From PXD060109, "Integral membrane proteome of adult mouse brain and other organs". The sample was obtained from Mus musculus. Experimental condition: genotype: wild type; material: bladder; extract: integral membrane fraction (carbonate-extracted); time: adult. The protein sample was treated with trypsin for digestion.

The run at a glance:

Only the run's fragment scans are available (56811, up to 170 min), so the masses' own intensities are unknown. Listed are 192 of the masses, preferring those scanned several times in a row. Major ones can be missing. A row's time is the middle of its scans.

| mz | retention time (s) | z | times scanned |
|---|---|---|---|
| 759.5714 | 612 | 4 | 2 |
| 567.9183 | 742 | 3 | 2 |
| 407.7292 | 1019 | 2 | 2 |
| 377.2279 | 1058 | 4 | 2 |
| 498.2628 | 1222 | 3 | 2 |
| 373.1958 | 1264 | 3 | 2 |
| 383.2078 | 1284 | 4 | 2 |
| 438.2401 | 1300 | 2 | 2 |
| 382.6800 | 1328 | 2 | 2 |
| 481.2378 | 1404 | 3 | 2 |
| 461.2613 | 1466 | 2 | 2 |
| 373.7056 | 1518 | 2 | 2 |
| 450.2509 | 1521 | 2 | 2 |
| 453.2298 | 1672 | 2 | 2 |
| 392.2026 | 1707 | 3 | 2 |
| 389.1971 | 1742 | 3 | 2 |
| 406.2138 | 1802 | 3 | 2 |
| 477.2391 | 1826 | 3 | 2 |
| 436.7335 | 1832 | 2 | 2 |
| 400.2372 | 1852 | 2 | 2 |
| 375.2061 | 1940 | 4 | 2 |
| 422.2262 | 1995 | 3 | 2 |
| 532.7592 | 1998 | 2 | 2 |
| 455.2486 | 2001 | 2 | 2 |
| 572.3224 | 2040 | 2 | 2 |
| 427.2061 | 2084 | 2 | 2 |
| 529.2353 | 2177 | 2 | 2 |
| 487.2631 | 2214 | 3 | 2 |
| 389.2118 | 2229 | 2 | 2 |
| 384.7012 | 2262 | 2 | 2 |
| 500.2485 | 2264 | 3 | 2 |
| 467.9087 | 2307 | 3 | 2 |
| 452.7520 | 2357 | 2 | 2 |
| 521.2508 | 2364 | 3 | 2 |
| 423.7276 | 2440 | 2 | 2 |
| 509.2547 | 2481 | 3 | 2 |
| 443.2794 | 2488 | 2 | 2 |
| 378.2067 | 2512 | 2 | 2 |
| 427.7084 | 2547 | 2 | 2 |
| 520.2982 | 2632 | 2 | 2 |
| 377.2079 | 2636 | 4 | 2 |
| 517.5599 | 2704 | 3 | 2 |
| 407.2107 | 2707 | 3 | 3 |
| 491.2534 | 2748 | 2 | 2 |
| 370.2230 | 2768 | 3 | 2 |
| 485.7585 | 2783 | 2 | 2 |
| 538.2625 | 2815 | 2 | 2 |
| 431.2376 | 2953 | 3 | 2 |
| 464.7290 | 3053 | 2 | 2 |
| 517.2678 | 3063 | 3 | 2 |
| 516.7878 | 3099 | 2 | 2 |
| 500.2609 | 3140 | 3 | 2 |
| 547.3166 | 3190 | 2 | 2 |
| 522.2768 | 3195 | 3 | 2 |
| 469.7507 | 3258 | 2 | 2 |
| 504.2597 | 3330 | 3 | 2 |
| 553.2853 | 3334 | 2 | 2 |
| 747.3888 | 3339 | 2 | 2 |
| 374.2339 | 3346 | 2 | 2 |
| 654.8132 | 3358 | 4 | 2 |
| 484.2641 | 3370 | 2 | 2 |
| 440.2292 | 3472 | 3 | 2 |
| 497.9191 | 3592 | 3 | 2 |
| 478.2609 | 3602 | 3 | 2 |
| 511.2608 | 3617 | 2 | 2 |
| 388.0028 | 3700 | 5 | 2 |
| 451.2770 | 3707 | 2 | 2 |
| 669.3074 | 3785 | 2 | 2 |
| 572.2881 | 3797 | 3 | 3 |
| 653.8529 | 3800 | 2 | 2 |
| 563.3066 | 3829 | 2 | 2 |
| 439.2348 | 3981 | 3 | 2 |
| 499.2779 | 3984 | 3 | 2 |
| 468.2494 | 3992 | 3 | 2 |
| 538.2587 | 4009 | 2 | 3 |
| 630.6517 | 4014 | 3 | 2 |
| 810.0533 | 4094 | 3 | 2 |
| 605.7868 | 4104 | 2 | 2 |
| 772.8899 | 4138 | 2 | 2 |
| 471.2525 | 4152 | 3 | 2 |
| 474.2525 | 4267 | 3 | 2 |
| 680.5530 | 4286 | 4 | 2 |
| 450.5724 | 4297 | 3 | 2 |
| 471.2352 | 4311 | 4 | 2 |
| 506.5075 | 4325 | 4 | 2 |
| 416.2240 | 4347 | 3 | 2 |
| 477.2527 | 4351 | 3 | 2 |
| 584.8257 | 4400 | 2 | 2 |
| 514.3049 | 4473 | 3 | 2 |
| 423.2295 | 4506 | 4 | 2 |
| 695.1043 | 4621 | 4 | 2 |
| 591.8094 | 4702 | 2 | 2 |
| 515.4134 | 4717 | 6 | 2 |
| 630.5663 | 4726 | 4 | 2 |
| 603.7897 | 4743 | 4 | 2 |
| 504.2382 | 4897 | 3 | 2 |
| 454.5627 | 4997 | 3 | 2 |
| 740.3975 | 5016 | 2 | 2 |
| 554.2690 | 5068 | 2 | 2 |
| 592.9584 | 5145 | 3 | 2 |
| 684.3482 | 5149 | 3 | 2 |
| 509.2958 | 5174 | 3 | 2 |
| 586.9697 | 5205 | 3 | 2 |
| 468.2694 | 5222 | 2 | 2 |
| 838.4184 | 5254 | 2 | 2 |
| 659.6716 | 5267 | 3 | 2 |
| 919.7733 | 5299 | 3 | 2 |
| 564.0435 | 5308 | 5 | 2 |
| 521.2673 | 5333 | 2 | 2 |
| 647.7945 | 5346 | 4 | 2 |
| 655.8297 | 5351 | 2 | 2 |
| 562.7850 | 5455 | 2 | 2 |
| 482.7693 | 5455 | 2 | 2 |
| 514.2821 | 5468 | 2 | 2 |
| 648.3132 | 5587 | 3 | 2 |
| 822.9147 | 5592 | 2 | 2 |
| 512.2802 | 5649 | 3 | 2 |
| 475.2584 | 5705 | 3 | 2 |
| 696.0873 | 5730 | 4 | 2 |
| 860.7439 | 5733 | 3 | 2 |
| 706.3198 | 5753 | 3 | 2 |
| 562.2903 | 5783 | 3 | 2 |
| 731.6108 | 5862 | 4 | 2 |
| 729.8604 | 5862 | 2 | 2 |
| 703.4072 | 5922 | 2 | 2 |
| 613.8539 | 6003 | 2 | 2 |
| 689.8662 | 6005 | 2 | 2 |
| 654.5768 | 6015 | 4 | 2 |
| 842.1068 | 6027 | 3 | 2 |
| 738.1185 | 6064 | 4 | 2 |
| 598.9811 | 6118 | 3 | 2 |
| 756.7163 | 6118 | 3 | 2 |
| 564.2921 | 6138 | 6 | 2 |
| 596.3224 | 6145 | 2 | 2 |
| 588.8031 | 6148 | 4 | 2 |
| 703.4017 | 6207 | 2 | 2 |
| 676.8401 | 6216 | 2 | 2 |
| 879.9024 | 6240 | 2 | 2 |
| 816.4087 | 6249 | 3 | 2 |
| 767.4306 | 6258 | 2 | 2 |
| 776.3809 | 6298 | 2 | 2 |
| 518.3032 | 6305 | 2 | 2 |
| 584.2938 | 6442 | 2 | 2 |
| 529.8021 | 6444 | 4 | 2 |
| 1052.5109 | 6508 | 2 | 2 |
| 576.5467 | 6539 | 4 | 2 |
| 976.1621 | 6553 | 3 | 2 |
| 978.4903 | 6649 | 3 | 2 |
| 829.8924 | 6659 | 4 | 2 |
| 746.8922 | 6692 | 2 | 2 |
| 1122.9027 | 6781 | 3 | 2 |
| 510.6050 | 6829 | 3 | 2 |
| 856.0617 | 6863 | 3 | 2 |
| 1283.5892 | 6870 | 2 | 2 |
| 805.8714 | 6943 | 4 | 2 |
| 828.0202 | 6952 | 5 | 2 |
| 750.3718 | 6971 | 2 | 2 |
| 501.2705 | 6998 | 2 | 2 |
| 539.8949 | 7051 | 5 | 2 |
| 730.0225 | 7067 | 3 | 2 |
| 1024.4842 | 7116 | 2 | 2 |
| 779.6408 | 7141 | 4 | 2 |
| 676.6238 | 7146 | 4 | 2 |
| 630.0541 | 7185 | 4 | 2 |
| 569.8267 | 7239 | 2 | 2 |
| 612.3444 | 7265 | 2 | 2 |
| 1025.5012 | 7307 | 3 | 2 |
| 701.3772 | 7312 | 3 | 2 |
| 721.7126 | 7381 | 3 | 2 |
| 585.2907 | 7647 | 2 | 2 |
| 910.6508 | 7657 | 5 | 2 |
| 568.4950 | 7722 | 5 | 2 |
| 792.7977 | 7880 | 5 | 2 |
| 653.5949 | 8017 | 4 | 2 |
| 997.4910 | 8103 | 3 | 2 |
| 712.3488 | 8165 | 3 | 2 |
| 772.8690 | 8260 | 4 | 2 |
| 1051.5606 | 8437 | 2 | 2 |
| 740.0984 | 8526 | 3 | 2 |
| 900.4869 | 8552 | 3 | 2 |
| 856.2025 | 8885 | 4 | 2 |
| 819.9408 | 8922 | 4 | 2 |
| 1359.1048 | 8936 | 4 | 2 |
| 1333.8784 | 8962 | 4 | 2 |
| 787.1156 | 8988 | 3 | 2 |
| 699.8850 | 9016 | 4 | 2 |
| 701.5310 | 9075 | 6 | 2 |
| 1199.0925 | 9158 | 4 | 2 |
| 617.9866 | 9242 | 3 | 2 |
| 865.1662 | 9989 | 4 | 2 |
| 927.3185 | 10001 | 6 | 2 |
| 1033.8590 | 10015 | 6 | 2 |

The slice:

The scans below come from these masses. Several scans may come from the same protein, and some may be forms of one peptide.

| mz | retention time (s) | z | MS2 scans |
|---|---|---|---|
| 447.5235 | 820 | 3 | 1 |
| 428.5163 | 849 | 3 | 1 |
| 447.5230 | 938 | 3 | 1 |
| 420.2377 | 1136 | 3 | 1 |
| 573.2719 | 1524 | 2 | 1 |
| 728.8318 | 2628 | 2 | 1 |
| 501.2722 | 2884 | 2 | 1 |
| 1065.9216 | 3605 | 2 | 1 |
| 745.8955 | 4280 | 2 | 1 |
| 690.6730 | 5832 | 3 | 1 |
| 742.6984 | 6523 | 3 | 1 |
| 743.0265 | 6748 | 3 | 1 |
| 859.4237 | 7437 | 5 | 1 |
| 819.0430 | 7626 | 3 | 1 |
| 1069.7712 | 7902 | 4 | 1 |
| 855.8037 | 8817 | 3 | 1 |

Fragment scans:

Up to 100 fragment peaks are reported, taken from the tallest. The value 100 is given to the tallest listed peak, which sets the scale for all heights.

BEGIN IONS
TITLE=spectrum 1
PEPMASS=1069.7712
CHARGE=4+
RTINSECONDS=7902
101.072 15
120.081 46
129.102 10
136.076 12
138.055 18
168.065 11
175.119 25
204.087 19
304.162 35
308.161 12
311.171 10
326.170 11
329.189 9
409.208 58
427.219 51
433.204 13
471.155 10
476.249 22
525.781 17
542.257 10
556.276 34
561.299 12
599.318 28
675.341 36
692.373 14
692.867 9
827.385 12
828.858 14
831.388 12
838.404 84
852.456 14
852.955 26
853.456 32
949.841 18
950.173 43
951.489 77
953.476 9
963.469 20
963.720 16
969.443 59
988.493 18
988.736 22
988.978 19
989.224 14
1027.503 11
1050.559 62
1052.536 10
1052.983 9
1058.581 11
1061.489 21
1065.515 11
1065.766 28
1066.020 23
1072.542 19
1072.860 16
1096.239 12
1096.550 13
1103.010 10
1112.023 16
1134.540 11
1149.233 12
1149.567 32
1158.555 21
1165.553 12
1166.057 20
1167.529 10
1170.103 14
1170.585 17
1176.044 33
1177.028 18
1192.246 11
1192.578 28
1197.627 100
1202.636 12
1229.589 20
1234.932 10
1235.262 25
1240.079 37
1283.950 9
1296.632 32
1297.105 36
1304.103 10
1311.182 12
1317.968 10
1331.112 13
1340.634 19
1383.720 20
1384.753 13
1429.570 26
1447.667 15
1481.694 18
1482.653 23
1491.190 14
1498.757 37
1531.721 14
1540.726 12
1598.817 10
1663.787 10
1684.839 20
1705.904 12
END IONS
Putative IDs:
1. (-17.03)-QTITFQEC(+57.02)AHDDARPALPSTQQLSVDSVFVLYNKEER [99%]
From: Nidogen-1 (Nid1, P10493)
Peak annotations: 101.07: Q immonium, 120.08: F immonium, 136.08: Y immonium, 175.12: y(1), 304.16: y(2), 308.16: b(3)-H2O, 326.17: b(3), 409.21: b(4)-H2O, 427.22: b(4), 433.20: y(3), 476.25: y(7) 2+, 525.78: y(8) 2+, 542.26: internal-PSTQQ, 556.28: b(5)-H2O, 561.30: y(4), 599.32: y(9) 2+, 675.34: y(5), 692.37: y(11) 2+, 828.86: b(14) 2+, 831.39: b(7), 838.40: y(6), 949.84: y(25) 3+, 950.17: y(25) 3+ 13C, 951.49: y(7), 969.44: b(17) 2+, 1050.56: y(8), 1052.98: b(19)-NH3 2+, 1061.49: b(19) 2+, 1065.52: precursor-NH3 4+, 1065.77: precursor-NH3 4+ 13C, 1066.02: precursor-NH3 4+ 13C2, 1103.01: b(20)-H2O 2+, 1112.02: b(20) 2+, 1149.23: y(30) 3+, 1149.57: y(30) 3+ 13C, 1167.53: b(21)-NH3 2+, 1170.10: y(20) 2+, 1176.04: b(21) 2+, 1192.25: y(31) 3+, 1192.58: y(31) 3+ 13C, 1197.63: y(9), 1234.93: y(32) 3+, 1235.26: y(32) 3+ 13C, 1240.08: b(22) 2+, 1283.95: y(33) 3+, 1331.11: b(24)-H2O 2+, 1383.72: y(11), 1429.57: b(12), 1481.69: b(27)-H2O 2+, 1498.76: y(12), 1531.72: b(28)-NH3 2+, 1598.82: y(28)-H2O 2+, 1684.84: y(14)

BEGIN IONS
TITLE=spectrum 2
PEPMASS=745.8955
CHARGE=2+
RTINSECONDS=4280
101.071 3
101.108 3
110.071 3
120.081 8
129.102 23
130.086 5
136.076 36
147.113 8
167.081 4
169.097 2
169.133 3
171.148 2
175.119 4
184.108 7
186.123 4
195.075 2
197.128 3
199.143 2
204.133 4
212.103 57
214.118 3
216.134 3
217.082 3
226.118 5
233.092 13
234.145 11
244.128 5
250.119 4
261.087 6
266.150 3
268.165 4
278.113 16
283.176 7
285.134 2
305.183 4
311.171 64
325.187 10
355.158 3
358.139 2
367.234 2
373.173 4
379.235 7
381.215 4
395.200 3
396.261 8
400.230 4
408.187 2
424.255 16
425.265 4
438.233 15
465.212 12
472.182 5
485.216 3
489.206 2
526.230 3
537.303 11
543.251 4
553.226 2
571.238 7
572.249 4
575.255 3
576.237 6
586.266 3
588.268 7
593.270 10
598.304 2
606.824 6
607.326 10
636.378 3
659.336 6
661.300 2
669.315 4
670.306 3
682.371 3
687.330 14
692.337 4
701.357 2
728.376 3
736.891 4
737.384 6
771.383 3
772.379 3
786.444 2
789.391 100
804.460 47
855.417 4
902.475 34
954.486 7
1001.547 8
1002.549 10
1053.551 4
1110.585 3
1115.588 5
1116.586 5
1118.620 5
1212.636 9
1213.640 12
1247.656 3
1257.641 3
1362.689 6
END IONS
Putative IDs:
1. KDESQVPAVVGFSK [99%]
From: Nidogen-1 (Nid1, P10493)
Peak annotations: 101.07: Q immonium, 101.11: a(1), 120.08: F immonium, 129.10: y(1)-H2O, 130.09: y(1)-NH3, 147.11: y(1), 216.13: a(2), 226.12: b(2)-H2O, 234.15: y(2), 244.13: b(2), 268.17: internal-VPA, 325.19: internal-QVP, 355.16: b(3)-H2O, 367.23: internal-VPAV, 373.17: b(3), 381.22: y(3), 424.26: internal-PAVVG, 438.23: y(4), 537.30: y(5), 571.24: b(5)-NH3, 588.27: b(5), 636.38: y(6), 659.34: a(6), 669.32: b(6)-H2O, 670.31: b(6)-NH3, 687.33: b(6), 736.89: precursor-H2O 2+, 737.38: precursor-NH3 2+, 786.44: y(8)-H2O, 804.46: y(8), 855.42: b(8), 954.49: b(9), 1053.55: b(10), 1110.59: b(11), 1118.62: y(11), 1247.66: y(12), 1257.64: b(12), 1362.69: y(13)
Likely co-fragmented peptide: YNPNVLPVQC(+57.02)TGK/2 at m/z 745.38, with 204.13: y(2), 278.11: b(2), 305.18: y(3), 465.21: y(4), 489.21: b(4), 593.27: y(5), 692.34: y(6), 701.36: b(6), 789.39: y(7), 902.48: y(8), 1001.55: y(9), 1115.59: y(10), 1212.64: y(11)

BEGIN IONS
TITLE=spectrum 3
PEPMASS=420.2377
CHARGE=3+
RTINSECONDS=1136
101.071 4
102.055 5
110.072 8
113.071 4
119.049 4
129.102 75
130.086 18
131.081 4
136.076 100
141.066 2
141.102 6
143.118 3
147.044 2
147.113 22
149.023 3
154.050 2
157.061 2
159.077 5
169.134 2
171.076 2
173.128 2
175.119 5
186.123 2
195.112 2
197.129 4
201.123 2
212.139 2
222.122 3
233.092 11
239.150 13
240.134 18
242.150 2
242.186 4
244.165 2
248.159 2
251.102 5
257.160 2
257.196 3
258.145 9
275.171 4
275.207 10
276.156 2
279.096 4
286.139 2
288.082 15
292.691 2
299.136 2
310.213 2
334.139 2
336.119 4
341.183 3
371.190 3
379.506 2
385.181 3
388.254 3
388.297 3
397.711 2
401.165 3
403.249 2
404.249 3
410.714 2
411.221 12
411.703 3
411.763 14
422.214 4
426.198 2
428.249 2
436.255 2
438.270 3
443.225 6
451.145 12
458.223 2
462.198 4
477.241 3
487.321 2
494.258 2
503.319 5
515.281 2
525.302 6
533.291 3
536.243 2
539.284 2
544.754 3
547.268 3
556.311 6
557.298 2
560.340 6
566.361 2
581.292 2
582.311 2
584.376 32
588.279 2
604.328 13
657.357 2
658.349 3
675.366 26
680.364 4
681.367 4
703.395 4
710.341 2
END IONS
Putative IDs:
1. KQE(+57.02)IVAEKEK [75%]
From: Coronin-1C (Coro1c, Q9WUM4), if the peptide is right
Peak annotations: 101.07: Q immonium, 102.06: E immonium, 129.10: y(1)-H2O, 130.09: y(1)-NH3, 147.11: y(1), 239.15: b(2)-H2O, 240.13: b(2)-NH3, 257.16: b(2), 258.15: y(2)-H2O, 276.16: y(2), 404.25: y(3), 426.20: b(3)-NH3, 443.23: b(3), 515.28: y(4)-H2O, 533.29: y(4), 539.28: b(4)-NH3, 556.31: b(4), 557.30: y(9)-NH3 2+, 604.33: y(5), 703.40: y(6)

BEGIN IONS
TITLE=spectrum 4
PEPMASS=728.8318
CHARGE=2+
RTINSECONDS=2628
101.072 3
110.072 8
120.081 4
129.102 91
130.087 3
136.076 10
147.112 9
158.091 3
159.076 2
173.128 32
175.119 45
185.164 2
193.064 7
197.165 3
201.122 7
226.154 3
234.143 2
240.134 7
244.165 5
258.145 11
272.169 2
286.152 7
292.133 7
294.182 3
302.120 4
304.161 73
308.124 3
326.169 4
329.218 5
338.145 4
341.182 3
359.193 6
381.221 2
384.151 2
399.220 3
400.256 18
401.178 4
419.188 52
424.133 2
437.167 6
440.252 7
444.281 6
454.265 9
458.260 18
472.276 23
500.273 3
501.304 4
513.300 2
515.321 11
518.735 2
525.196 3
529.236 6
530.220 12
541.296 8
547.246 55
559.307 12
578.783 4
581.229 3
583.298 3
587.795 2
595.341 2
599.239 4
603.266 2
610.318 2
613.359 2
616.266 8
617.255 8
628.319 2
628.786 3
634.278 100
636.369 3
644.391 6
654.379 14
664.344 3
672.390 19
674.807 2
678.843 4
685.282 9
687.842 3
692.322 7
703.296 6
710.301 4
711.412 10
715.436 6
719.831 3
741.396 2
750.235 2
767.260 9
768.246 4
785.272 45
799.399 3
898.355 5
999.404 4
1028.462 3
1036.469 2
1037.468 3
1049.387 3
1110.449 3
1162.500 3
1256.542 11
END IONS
Putative IDs:
1. SIKETIC(+47.98)SQDER [90%]
From: Coronin-1C (Coro1c, Q9WUM4)
Peak annotations: 101.07: Q immonium, 158.09: y(1)-NH3, 173.13: a(2), 175.12: y(1), 201.12: b(2), 240.13: internal-KE-H2O, 258.15: internal-KE, 286.15: y(2)-H2O, 304.16: y(2), 329.22: b(3), 341.18: internal-KET-H2O, 359.19: internal-KET, 401.18: y(3)-H2O, 419.19: y(3), 440.25: b(4)-H2O, 458.26: b(4), 472.28: internal-IKET, 529.24: y(4)-H2O, 530.22: y(4)-NH3, 541.30: b(5)-H2O, 547.25: y(4), 559.31: b(5), 616.27: y(5)-H2O, 617.26: y(5)-NH3, 634.28: y(5), 654.38: b(6)-H2O, 672.39: b(6), 719.83: precursor-H2O 2+, 767.26: y(6)-H2O, 768.25: y(6)-NH3, 785.27: y(6), 898.36: y(7), 999.40: y(8), 1256.54: y(10)

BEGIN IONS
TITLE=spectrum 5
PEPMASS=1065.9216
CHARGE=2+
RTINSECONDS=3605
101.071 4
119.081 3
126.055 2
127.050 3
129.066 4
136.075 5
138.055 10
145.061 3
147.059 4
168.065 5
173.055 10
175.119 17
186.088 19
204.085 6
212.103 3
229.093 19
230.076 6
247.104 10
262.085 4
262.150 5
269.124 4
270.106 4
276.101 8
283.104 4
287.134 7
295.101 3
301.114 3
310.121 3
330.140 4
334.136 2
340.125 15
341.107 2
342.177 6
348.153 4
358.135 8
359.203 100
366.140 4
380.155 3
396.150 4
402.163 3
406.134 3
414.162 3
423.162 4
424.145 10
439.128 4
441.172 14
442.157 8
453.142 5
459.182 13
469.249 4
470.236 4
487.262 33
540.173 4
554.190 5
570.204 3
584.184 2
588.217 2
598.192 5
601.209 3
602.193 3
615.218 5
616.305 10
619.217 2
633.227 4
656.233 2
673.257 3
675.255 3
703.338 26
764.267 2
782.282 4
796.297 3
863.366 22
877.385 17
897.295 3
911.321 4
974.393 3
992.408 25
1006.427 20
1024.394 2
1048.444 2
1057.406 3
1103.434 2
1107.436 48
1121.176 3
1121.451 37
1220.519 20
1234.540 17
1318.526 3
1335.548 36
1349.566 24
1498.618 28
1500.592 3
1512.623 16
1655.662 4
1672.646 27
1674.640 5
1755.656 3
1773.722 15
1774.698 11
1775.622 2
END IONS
Putative IDs:
1. GDGQTC(+71.04)YDIDEC(+57.02)SEQPSR [90%]
From: Nidogen-1 (Nid1, P10493)
Peak annotations: 101.07: Q immonium, 136.08: Y immonium, 145.06: a(2), 173.06: b(2), 175.12: y(1), 186.09: internal-GQ, 230.08: b(3), 262.15: y(2), 269.12: internal-GQT-H2O, 276.10: internal-TC(+71.04), 287.13: internal-GQT, 301.11: internal-DGQ, 330.14: a(4), 340.13: b(4)-H2O, 341.11: b(4)-NH3, 342.18: y(3)-NH3, 358.14: b(4), 359.20: y(3), 402.16: internal-DGQT, 441.17: b(5)-H2O, 442.16: b(5)-NH3, 453.14: internal-C(+71.04)YD, 459.18: b(5), 469.25: y(4)-H2O, 470.24: y(4)-NH3, 487.26: y(4), 554.19: internal-TC(+71.04)YD, 615.22: b(6)-H2O, 616.31: y(5), 633.23: b(6), 703.34: y(6), 796.30: b(7), 863.37: y(7), 911.32: b(8), 974.39: y(8)-H2O, 992.41: y(8), 1024.39: b(9), 1057.41: precursor-NH3 2+, 1107.44: y(9), 1220.52: y(10), 1318.53: y(11)-NH3, 1335.55: y(11), 1498.62: y(12), 1672.65: y(13)

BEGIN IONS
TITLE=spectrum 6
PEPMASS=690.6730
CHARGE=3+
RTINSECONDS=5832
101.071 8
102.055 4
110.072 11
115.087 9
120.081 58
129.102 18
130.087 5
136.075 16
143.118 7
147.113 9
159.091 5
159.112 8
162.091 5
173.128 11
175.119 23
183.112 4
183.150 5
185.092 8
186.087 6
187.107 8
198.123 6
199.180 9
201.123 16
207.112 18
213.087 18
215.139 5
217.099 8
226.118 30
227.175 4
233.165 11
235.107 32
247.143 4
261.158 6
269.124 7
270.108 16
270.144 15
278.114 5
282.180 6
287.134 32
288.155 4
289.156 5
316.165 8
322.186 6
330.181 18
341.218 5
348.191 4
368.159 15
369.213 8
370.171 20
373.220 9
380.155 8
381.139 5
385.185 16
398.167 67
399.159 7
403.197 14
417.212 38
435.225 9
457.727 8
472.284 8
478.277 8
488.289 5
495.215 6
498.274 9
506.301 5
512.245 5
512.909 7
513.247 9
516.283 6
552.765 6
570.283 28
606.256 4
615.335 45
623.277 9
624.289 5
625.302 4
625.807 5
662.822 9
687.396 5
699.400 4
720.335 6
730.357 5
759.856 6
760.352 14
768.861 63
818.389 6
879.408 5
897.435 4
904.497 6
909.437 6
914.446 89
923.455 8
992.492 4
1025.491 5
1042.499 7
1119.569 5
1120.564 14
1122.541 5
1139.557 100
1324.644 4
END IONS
Putative IDs:
1. FSISVPDGQPQPSDHGVFR [99%]
From: Cytochrome P450 (Cyp2d22, Q9JKY7)
Peak annotations: 101.07: Q immonium, 110.07: H immonium, 120.08: F immonium, 159.11: internal-SV-CO, 173.13: internal-SI-CO, 175.12: y(1), 183.11: internal-SI-H2O, 185.09: internal-PS, 186.09: internal-GQ, 187.11: internal-SV, 198.12: internal-QP-CO, 201.12: internal-SI, 207.11: a(2), 213.09: internal-PD, 217.10: b(2)-H2O, 226.12: internal-QP, 235.11: b(2), 247.14: internal-VF, 270.11: internal-PDG, 270.14: internal-SIS-H2O, 288.16: internal-SIS, 322.19: y(2), 330.18: b(3)-H2O, 348.19: b(3), 398.17: internal-PDGQ, 417.21: b(4)-H2O, 435.23: b(4), 457.73: y(8) 2+, 478.28: y(4), 495.22: internal-PDGQP, 513.25: y(9)-NH3 2+, 516.28: b(5)-H2O, 570.28: y(10) 2+, 615.34: y(5), 623.28: internal-PDGQPQ, 625.30: y(11)-H2O 2+, 625.81: y(11)-H2O 2+ 13C, 662.82: y(12) 2+, 720.34: y(13) 2+, 730.36: y(6), 759.86: y(14)-H2O 2+, 760.35: y(14)-NH3 2+, 768.86: y(14) 2+, 818.39: y(15) 2+, 914.45: y(8), 1042.50: y(9), 1122.54: y(10)-NH3, 1139.56: y(10), 1324.64: y(12)

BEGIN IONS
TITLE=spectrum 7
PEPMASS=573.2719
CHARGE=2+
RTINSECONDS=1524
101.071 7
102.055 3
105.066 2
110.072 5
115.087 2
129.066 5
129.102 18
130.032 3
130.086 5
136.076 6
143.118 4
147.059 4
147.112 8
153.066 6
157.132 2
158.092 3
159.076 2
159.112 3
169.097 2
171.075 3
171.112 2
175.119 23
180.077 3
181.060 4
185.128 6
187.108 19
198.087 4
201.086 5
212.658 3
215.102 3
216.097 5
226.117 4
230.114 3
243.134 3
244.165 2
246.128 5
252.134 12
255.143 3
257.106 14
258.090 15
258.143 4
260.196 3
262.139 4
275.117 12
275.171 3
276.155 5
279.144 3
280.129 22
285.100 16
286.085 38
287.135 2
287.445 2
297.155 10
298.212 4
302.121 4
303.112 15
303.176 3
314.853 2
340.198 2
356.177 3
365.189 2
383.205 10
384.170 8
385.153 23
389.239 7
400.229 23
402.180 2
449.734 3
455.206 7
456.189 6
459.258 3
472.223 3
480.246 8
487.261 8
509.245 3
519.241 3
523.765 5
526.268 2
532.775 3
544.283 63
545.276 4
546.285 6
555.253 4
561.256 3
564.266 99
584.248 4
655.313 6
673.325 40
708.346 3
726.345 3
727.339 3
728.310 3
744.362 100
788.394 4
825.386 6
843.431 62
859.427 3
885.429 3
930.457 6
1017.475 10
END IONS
Putative IDs:
1. QC(+71.04)VAEGSPQR [90%]
From: Nidogen-1 (Nid1, P10493)
Peak annotations: 101.07: a(1), 102.06: E immonium, 143.12: internal-VA-CO, 158.09: y(1)-NH3, 171.11: internal-VA, 175.12: y(1), 201.09: internal-AE, 226.12: internal-PQ, 275.12: a(2), 285.10: b(2)-H2O, 286.09: b(2)-NH3, 303.11: b(2), 303.18: y(2), 383.21: y(3)-NH3, 384.17: b(3)-H2O, 385.15: b(3)-NH3, 400.23: y(3), 402.18: b(3), 455.21: b(4)-H2O, 456.19: b(4)-NH3, 487.26: y(4), 509.25: y(9) 2+, 526.27: y(5)-H2O, 544.28: y(5), 564.27: precursor-H2O 2+, 584.25: b(5)-H2O, 655.31: y(6)-H2O, 673.33: y(6), 726.35: y(7)-H2O, 727.34: y(7)-NH3, 744.36: y(7), 843.43: y(8), 1017.48: y(9)

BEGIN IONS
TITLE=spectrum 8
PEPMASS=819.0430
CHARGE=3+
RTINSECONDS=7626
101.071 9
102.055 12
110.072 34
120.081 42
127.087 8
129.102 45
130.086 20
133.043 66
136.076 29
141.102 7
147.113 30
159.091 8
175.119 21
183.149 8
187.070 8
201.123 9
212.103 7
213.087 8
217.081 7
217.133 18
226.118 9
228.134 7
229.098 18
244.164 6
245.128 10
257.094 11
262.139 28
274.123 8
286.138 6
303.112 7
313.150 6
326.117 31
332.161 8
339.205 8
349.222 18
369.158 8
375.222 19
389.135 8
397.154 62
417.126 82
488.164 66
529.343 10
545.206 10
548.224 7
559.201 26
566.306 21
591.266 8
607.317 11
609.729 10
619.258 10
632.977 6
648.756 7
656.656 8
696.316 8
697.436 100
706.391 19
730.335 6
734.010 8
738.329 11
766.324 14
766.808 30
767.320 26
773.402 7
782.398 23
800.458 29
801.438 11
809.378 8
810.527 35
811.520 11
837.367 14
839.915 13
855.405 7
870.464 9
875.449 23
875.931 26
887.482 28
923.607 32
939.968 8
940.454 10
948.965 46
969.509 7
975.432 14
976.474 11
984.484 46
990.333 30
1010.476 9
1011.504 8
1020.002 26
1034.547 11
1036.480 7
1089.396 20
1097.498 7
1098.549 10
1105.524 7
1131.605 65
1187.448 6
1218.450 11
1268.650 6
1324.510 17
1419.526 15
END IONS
Putative IDs:
1. C(+39.99)LC(+57.02)AAFADHTGHPFSPNTLLDK [75%]
From: Cytochrome P450 (Cyp2d22, Q9JKY7), if the peptide is right
Peak annotations: 110.07: H immonium, 120.08: F immonium, 129.10: y(1)-H2O, 130.09: y(1)-NH3, 133.04: C(cam) immonium, 147.11: y(1), 187.07: internal-AD, 212.10: internal-PN, 217.13: internal-PF-CO, 229.10: a(2), 245.13: internal-PF, 257.09: b(2), 262.14: y(2), 274.12: internal-LC(+57.02), 303.11: internal-C(+57.02)AA, 313.15: internal-PNT, 332.16: internal-PFS, 375.22: y(3), 389.14: a(3), 417.13: b(3), 488.16: b(4), 559.20: b(5), 566.31: y(10) 2+, 773.40: y(14)-H2O 2+, 782.40: y(14) 2+, 800.46: y(7), 839.92: y(15) 2+, 870.46: y(8)-NH3, 887.48: y(8), 939.97: y(17)-H2O 2+, 940.45: y(17)-NH3 2+, 948.97: y(17) 2+, 984.48: y(18) 2+, 1011.50: y(19)-NH3 2+, 1020.00: y(19) 2+, 1034.55: y(9), 1097.50: b(20) 2+, 1131.61: y(10), 1187.45: b(11), 1268.65: y(11), 1324.51: b(12)

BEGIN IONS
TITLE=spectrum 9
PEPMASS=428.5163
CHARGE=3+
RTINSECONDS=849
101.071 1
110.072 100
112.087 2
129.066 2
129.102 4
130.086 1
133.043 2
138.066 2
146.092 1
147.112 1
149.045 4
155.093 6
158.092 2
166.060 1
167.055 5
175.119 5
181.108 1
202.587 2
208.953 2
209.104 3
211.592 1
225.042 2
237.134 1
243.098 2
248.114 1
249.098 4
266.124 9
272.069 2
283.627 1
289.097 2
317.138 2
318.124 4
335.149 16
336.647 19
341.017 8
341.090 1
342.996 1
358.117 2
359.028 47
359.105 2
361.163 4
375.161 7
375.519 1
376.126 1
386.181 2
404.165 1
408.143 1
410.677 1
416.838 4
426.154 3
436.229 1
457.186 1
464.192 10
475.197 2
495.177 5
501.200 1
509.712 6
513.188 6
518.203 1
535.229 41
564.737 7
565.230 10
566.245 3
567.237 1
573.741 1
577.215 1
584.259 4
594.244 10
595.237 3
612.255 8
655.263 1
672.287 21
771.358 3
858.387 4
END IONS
Putative IDs:
1. HQC(+57.02)SVHAEC(+57.02)R [99%]
From: Nidogen-1 (Nid1, P10493)
Peak annotations: 101.07: Q immonium, 110.07: H immonium, 112.09: R-NH3 immonium, 133.04: C(cam) immonium, 158.09: y(1)-NH3, 175.12: y(1), 181.11: internal-HA-CO, 209.10: internal-HA, 237.13: internal-VH, 248.11: b(2)-H2O, 249.10: b(2)-NH3, 266.12: b(2), 289.10: internal-QC(+57.02), 317.14: y(2)-H2O, 318.12: y(2)-NH3, 335.15: y(2), 336.65: y(5) 2+, 358.12: internal-QC(+57.02)S-H2O, 375.16: b(6) 2+, 376.13: internal-QC(+57.02)S, 386.18: y(6) 2+, 408.14: b(3)-H2O, 410.68: b(7) 2+, 426.15: b(3), 464.19: y(3), 475.20: b(8) 2+, 495.18: b(4)-H2O, 501.20: y(8)-NH3 2+, 509.71: y(8) 2+, 513.19: b(4), 518.20: y(4)-NH3, 535.23: y(4), 564.74: y(9)-H2O 2+, 565.23: y(9)-NH3 2+, 573.74: y(9) 2+, 584.26: a(5), 594.24: b(5)-H2O, 612.26: b(5), 655.26: y(5)-NH3, 672.29: y(5), 771.36: y(6), 858.39: y(7)

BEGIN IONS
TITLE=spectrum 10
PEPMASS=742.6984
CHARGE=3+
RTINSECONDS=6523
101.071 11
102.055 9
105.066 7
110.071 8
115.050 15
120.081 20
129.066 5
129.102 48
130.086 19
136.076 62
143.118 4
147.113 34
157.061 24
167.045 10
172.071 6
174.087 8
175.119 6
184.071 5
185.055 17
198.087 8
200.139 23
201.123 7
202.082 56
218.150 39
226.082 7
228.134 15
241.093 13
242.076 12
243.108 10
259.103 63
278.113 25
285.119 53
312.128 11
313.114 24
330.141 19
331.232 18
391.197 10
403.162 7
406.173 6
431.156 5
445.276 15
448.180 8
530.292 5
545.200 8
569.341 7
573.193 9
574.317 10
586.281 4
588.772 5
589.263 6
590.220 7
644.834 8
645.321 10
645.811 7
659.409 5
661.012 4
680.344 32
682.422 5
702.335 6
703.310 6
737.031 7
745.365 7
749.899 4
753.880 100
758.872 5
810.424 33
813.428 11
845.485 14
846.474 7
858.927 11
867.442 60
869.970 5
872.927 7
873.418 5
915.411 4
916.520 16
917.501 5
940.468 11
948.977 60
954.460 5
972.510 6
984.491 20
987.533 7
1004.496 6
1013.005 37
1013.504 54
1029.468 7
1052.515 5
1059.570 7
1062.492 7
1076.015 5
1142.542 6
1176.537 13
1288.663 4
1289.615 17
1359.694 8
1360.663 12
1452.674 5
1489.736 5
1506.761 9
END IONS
Putative IDs:
1. SNGAYNIFANDRESIENLAK [99%]
From: Nidogen-1 (Nid1, P10493)
Peak annotations: 101.07: internal-GA-CO, 102.06: E immonium, 120.08: F immonium, 129.07: internal-GA, 129.10: y(1)-H2O, 130.09: y(1)-NH3, 136.08: Y immonium, 147.11: y(1), 172.07: internal-NG, 174.09: a(2), 184.07: b(2)-H2O, 185.06: b(2)-NH3, 200.14: y(2)-H2O, 201.12: y(2)-NH3, 202.08: b(2), 218.15: y(2), 228.13: internal-NI, 241.09: b(3)-H2O, 242.08: b(3)-NH3, 243.11: internal-NGA, 259.10: b(3), 278.11: internal-YN, 312.13: b(4)-H2O, 313.11: b(4)-NH3, 330.14: b(4), 331.23: y(3), 391.20: internal-YNI, 406.17: internal-NGAY, 445.28: y(4), 448.18: internal-FAND, 530.29: y(9) 2+, 574.32: y(5), 590.22: b(6)-NH3, 644.83: y(11) 2+, 680.34: y(12) 2+, 703.31: b(7)-NH3, 737.03: precursor-NH3 3+, 745.37: y(13)-NH3 2+, 753.88: y(13) 2+, 810.42: y(14) 2+, 858.93: y(15)-NH3 2+, 867.44: y(15) 2+, 940.47: y(16)-NH3 2+, 948.98: y(16) 2+, 984.49: y(17) 2+, 1004.50: y(18)-NH3 2+, 1013.01: y(18) 2+, 1013.50: y(18) 2+ 13C, 1059.57: y(9), 1288.66: y(11), 1359.69: y(12), 1489.74: y(13)-NH3, 1506.76: y(13)

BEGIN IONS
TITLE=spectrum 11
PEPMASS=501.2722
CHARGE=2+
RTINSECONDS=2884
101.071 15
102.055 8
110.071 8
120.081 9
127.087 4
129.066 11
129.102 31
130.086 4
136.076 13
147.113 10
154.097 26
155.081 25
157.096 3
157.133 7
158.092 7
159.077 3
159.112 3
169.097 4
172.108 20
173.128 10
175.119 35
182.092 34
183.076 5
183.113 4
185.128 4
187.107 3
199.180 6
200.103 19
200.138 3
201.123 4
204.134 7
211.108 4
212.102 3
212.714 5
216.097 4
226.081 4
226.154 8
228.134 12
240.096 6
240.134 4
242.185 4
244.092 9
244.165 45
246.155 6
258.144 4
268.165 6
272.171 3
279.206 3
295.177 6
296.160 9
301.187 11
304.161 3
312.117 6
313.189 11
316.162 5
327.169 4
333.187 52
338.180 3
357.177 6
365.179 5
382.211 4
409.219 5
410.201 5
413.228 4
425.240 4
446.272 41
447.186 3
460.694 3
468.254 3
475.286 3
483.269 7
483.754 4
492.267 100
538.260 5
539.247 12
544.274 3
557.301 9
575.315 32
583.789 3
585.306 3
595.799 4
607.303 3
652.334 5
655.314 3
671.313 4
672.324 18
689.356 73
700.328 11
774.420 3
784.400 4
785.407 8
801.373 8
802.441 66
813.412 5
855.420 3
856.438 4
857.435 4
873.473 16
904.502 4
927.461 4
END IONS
Putative IDs:
1. QALNEISAR [99%]
From: Syntaxin-4 (Stx4, P70452)
Peak annotations: 101.07: a(1), 102.06: E immonium, 157.13: internal-AL-CO, 158.09: y(1)-NH3, 159.08: internal-SA, 172.11: a(2), 173.13: internal-IS-CO, 175.12: y(1), 182.09: b(2)-H2O, 183.08: b(2)-NH3, 183.11: internal-IS-H2O, 185.13: internal-AL, 200.10: b(2), 200.14: internal-LN-CO, 201.12: internal-IS, 216.10: internal-NE-CO, 226.08: internal-NE-H2O, 228.13: internal-LN, 244.09: internal-NE, 246.16: y(2), 295.18: b(3)-H2O, 296.16: b(3)-NH3, 313.19: b(3), 316.16: y(3)-NH3, 333.19: y(3), 357.18: internal-LNE, 409.22: b(4)-H2O, 410.20: b(4)-NH3, 446.27: y(4), 492.27: precursor-H2O 2+, 538.26: b(5)-H2O, 539.25: b(5)-NH3, 557.30: y(5)-H2O, 575.32: y(5), 652.33: b(6)-NH3, 672.32: y(6)-NH3, 689.36: y(6), 785.41: y(7)-NH3, 802.44: y(7), 873.47: y(8)

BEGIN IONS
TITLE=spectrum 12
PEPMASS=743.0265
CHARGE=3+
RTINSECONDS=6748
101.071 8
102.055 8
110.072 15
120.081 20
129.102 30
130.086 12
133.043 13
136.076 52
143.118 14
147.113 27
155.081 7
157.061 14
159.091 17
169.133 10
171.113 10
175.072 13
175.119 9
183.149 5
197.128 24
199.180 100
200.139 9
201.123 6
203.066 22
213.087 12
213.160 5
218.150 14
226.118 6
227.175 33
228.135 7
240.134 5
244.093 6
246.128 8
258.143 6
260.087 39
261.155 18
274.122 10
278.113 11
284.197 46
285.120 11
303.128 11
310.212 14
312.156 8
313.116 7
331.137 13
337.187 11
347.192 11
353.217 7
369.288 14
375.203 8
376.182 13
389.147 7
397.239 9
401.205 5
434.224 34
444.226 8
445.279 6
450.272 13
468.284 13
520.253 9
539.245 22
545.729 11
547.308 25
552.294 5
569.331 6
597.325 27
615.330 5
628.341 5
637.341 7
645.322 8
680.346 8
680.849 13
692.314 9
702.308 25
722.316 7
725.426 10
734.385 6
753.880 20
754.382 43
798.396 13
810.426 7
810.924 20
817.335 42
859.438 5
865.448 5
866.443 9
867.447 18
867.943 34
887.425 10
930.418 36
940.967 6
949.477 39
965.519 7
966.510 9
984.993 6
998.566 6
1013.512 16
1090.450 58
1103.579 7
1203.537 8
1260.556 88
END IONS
Relative to scan 10, this peptide measures about 0.98 Da heavier. The peaks in common include scan 10's y(1), y(2) and y(4). Shifted by that mass, divided by the ion's charge: that scan's y(11) 2+ to 645.32, y(12) 2+ to 680.85, y(13) 2+ to 754.38, y(14) 2+ to 810.92, y(15) 2+ to 867.94.
Putative IDs:
1. SNGAYNIFAN(+0.98)DRESIENLAK [65%]
2. SNGAYNIFANDRESIEN(+0.98)LAK [10%]
3. SN(+0.98)GAYNIFANDRESIENLAK [5%]
4. SNGAYN(+0.98)IFANDRESIENLAK [5%]
From: Nidogen-1 (Nid1, P10493)
Peak annotations, taking the likeliest candidate: 102.06: E immonium, 120.08: F immonium, 129.10: y(1)-H2O, 130.09: y(1)-NH3, 136.08: Y immonium, 147.11: y(1), 200.14: y(2)-H2O, 201.12: y(2)-NH3, 218.15: y(2), 313.12: b(4)-NH3, 375.20: internal-NIF, 445.28: y(4), 645.32: y(11) 2+, 680.85: y(12) 2+, 702.31: b(7)-H2O, 754.38: y(13) 2+, 810.92: y(14) 2+, 859.44: y(15)-NH3 2+, 867.94: y(15) 2+, 940.97: y(16)-NH3 2+, 949.48: y(16) 2+, 984.99: y(17) 2+, 1013.51: y(18) 2+

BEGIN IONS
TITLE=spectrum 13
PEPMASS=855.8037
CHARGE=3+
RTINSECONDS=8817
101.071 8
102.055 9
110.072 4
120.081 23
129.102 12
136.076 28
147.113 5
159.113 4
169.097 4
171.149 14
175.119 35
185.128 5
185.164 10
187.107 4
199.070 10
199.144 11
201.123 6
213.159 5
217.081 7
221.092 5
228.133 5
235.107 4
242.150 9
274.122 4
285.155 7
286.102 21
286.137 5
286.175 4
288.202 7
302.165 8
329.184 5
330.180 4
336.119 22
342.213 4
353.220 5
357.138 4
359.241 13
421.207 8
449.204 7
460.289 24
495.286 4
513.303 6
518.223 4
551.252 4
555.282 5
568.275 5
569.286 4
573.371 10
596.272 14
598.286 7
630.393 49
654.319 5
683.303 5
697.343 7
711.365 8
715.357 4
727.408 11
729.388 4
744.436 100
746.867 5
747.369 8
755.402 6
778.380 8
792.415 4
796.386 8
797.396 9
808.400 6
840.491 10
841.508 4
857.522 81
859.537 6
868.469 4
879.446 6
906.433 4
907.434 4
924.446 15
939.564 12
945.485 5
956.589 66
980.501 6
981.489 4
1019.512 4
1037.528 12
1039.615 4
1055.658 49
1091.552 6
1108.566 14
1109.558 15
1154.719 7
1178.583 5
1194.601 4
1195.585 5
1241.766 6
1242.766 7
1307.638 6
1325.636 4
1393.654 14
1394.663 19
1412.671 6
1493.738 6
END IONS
Putative IDs:
1. YGDLFSLQLASESVVVLNGLTALR [99%]
From: Cytochrome P450 (Cyp2d22, Q9JKY7)
Peak annotations: 101.07: Q immonium, 102.06: E immonium, 120.08: F immonium, 136.08: Y immonium, 159.11: internal-SV-CO, 169.10: internal-SV-H2O, 171.15: internal-VV-CO, 175.12: y(1), 185.13: internal-LA, 185.16: internal-VL-CO, 187.11: internal-SV, 199.07: internal-SE-H2O, 199.14: internal-VV, 201.12: internal-SL, 213.16: internal-VL, 217.08: internal-SE, 221.09: b(2), 228.13: internal-LN, 235.11: internal-FS, 242.15: internal-LQ, 285.16: internal-LNG, 286.18: internal-SVV, 288.20: y(2), 329.18: internal-SLQ, 336.12: b(3), 342.21: y(3)-NH3, 359.24: y(3), 421.21: a(4), 449.20: b(4), 460.29: y(4), 568.28: a(5), 573.37: y(5), 596.27: b(5), 630.39: y(6), 683.30: b(6), 727.41: y(7)-NH3, 744.44: y(7), 778.38: b(7)-H2O, 796.39: b(7), 840.49: y(8)-NH3, 857.52: y(8), 906.43: b(8)-H2O, 907.43: b(8)-H2O 13C, 924.45: b(8), 939.56: y(9)-NH3, 956.59: y(9), 1019.51: b(9)-H2O, 1037.53: b(9), 1055.66: y(10), 1091.55: b(10)-NH3, 1108.57: b(10), 1154.72: y(11), 1178.58: b(11)-NH3, 1241.77: y(12), 1242.77: y(12) 13C, 1393.65: b(13)-H2O, 1394.66: b(13)-H2O 13C

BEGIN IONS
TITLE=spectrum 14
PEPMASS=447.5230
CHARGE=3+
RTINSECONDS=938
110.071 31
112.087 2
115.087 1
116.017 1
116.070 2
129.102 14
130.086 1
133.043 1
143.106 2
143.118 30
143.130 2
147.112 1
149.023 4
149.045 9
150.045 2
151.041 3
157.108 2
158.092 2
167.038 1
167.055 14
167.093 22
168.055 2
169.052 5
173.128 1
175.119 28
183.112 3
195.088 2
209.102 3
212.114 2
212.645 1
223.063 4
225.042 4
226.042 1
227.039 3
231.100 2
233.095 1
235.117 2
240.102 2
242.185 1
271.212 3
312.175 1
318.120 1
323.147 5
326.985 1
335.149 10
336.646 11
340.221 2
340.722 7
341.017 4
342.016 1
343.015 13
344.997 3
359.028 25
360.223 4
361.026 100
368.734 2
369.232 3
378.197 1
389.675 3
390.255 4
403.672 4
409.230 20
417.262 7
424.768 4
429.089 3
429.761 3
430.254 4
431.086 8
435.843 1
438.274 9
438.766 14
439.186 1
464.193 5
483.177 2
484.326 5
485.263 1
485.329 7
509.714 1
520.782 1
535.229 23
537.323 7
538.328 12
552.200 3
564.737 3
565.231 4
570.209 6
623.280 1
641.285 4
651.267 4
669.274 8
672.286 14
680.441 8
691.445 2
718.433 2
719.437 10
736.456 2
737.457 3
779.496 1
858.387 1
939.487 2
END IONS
Relative to scan 9, this peptide measures about 57.02 Da heavier. Recurring here: scan 9's y(1), y(2), y(3), y(4), y(5), y(5) 2+, y(7) and y(8) 2+. Shifted by that mass, divided by the ion's charge: that scan's b(2) to 323.15, b(3) to 483.18, b(4) to 570.21, b(5) to 669.27, b(6) 2+ to 403.67.
Putative IDs:
1. (+57.02)-HQC(+57.02)SVHAEC(+57.02)R [55%]
2. H(+57.02)QC(+57.02)SVHAEC(+57.02)R [35%]
From: Nidogen-1 (Nid1, P10493)
Peak annotations, taking the likeliest candidate: 110.07: H immonium, 112.09: R-NH3 immonium, 133.04: C(cam) immonium, 157.11: y(1)-H2O, 158.09: y(1)-NH3, 167.09: a(1), 175.12: y(1), 195.09: b(1), 318.12: y(2)-NH3, 323.15: b(2), 335.15: y(2), 336.65: y(5) 2+, 403.67: b(6) 2+, 439.19: b(7) 2+, 464.19: y(3), 483.18: b(3), 509.71: y(8) 2+, 535.23: y(4), 552.20: b(4)-H2O, 564.74: y(9)-H2O 2+, 565.23: y(9)-NH3 2+, 570.21: b(4), 641.29: a(5), 651.27: b(5)-H2O, 669.27: b(5), 672.29: y(5), 858.39: y(7)

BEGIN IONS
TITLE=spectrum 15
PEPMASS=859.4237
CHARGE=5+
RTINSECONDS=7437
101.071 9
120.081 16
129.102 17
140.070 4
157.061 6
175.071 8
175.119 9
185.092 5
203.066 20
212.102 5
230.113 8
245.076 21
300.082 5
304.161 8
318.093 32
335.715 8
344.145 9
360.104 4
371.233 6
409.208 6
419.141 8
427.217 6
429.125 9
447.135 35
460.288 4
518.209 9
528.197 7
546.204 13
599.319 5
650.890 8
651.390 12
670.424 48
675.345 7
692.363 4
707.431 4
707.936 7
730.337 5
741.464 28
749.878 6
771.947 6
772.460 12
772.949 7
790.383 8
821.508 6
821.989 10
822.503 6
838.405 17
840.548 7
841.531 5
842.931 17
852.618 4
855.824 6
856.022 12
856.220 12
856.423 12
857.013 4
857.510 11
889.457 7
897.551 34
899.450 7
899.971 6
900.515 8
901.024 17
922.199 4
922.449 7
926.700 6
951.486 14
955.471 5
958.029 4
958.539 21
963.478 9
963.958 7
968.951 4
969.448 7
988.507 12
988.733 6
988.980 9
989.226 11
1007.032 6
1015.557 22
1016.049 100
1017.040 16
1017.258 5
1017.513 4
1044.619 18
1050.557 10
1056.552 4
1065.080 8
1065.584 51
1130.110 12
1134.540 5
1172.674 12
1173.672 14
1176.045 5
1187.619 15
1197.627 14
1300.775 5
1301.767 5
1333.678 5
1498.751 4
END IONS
Against scan 1, this peptide measures about 17.03 Da heavier. Shared peaks include scan 1's y(5), y(6), y(7), y(8), y(9), y(9) 2+, y(11) 2+ and y(12).
Putative IDs:
1. QTITFQEC(+57.02)AHDDARPALPSTQQLSVDSVFVLYNKEER [90%]
From: Nidogen-1 (Nid1, P10493)
Peak annotations: 101.07: a(1), 120.08: F immonium, 175.12: y(1), 212.10: b(2)-H2O, 230.11: b(2), 304.16: y(2), 427.22: b(4)-NH3, 599.32: y(9) 2+, 675.35: y(5), 692.36: y(11) 2+, 749.88: y(12) 2+, 838.41: y(6), 842.93: y(14) 2+, 855.82: precursor-H2O 5+, 856.02: precursor-NH3 5+, 856.22: precursor-NH3 5+ 13C, 856.42: precursor-NH3 5+ 13C2, 951.49: y(7), 968.95: b(17)-H2O 2+, 969.45: b(17)-NH3 2+, 1050.56: y(8), 1176.05: b(21)-NH3 2+, 1197.63: y(9), 1498.75: y(12)

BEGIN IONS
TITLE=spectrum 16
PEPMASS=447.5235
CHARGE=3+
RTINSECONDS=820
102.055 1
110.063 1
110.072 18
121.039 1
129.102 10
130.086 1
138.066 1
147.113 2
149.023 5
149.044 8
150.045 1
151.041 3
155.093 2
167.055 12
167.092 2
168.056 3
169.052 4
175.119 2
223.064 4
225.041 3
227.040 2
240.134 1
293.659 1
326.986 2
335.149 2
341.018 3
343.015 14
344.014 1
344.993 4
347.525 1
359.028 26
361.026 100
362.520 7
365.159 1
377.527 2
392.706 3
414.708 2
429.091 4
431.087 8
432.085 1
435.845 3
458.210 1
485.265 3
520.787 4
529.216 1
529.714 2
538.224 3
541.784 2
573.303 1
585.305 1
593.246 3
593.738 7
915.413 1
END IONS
Putative IDs:
1. HQC(+57.02)SVH(+57.02)AEC(+57.02)R [30%]
2. HQC(+57.02)SVHAE(+57.02)C(+57.02)R [10%]
From: Nidogen-1 (Nid1, P10493), if the peptide is right
Peak annotations, taking the likeliest candidate: 102.06: E immonium, 110.07: H immonium, 175.12: y(1), 335.15: y(2), 365.16: y(5) 2+, 458.21: y(7) 2+, 529.22: y(8)-H2O 2+, 529.71: y(8)-NH3 2+, 538.22: y(8) 2+, 593.25: y(9)-H2O 2+, 593.74: y(9)-NH3 2+, 915.41: y(7)

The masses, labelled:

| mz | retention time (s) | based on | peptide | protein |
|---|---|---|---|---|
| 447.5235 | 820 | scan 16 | HQC(+57.02)SVH(+57.02)AEC(+57.02)R (only a guess) | Nid1, if the peptide is right |
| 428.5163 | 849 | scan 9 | HQC(+57.02)SVHAEC(+57.02)R | Nid1 |
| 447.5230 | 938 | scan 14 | (+57.02)-HQC(+57.02)SVHAEC(+57.02)R (site uncertain) | Nid1 |
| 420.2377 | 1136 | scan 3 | KQE(+57.02)IVAEKEK (uncertain) | Coro1c, if the peptide is right |
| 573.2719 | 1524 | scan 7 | QC(+71.04)VAEGSPQR | Nid1 |
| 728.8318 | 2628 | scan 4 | SIKETIC(+47.98)SQDER | Coro1c |
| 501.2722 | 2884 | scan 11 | QALNEISAR | Stx4 |
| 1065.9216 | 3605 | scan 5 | GDGQTC(+71.04)YDIDEC(+57.02)SEQPSR | Nid1 |
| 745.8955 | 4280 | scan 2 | KDESQVPAVVGFSK | Nid1 |
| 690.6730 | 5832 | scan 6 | FSISVPDGQPQPSDHGVFR | Cyp2d22 |
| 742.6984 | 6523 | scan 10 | SNGAYNIFANDRESIENLAK | Nid1 |
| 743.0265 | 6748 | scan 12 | SNGAYNIFAN(+0.98)DRESIENLAK (site uncertain) | Nid1 |
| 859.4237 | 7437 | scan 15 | QTITFQEC(+57.02)AHDDARPALPSTQQLSVDSVFVLYNKEER | Nid1 |
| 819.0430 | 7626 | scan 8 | C(+39.99)LC(+57.02)AAFADHTGHPFSPNTLLDK (uncertain) | Cyp2d22, if the peptide is right |
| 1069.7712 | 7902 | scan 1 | (-17.03)-QTITFQEC(+57.02)AHDDARPALPSTQQLSVDSVFVLYNKEER | Nid1 |
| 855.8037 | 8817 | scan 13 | YGDLFSLQLASESVVVLNGLTALR | Cyp2d22 |

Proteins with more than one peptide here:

- Scans 1, 2, 5, 7, 9, 10, 12, 14 and 15: 6 peptides of Nidogen-1 (Nid1, P10493). These scans cover residues 210-223, 232-251, 393-402, 422-431, 609-645 and 701-718 of its 1245 residues. Scan 16 may belong here too.
- Scans 6 and 13: 2 peptides of Cytochrome P450 (Cyp2d22, Q9JKY7). These scans cover residues 68-91 and 467-485 of its 500 residues. Scan 8 may belong here too.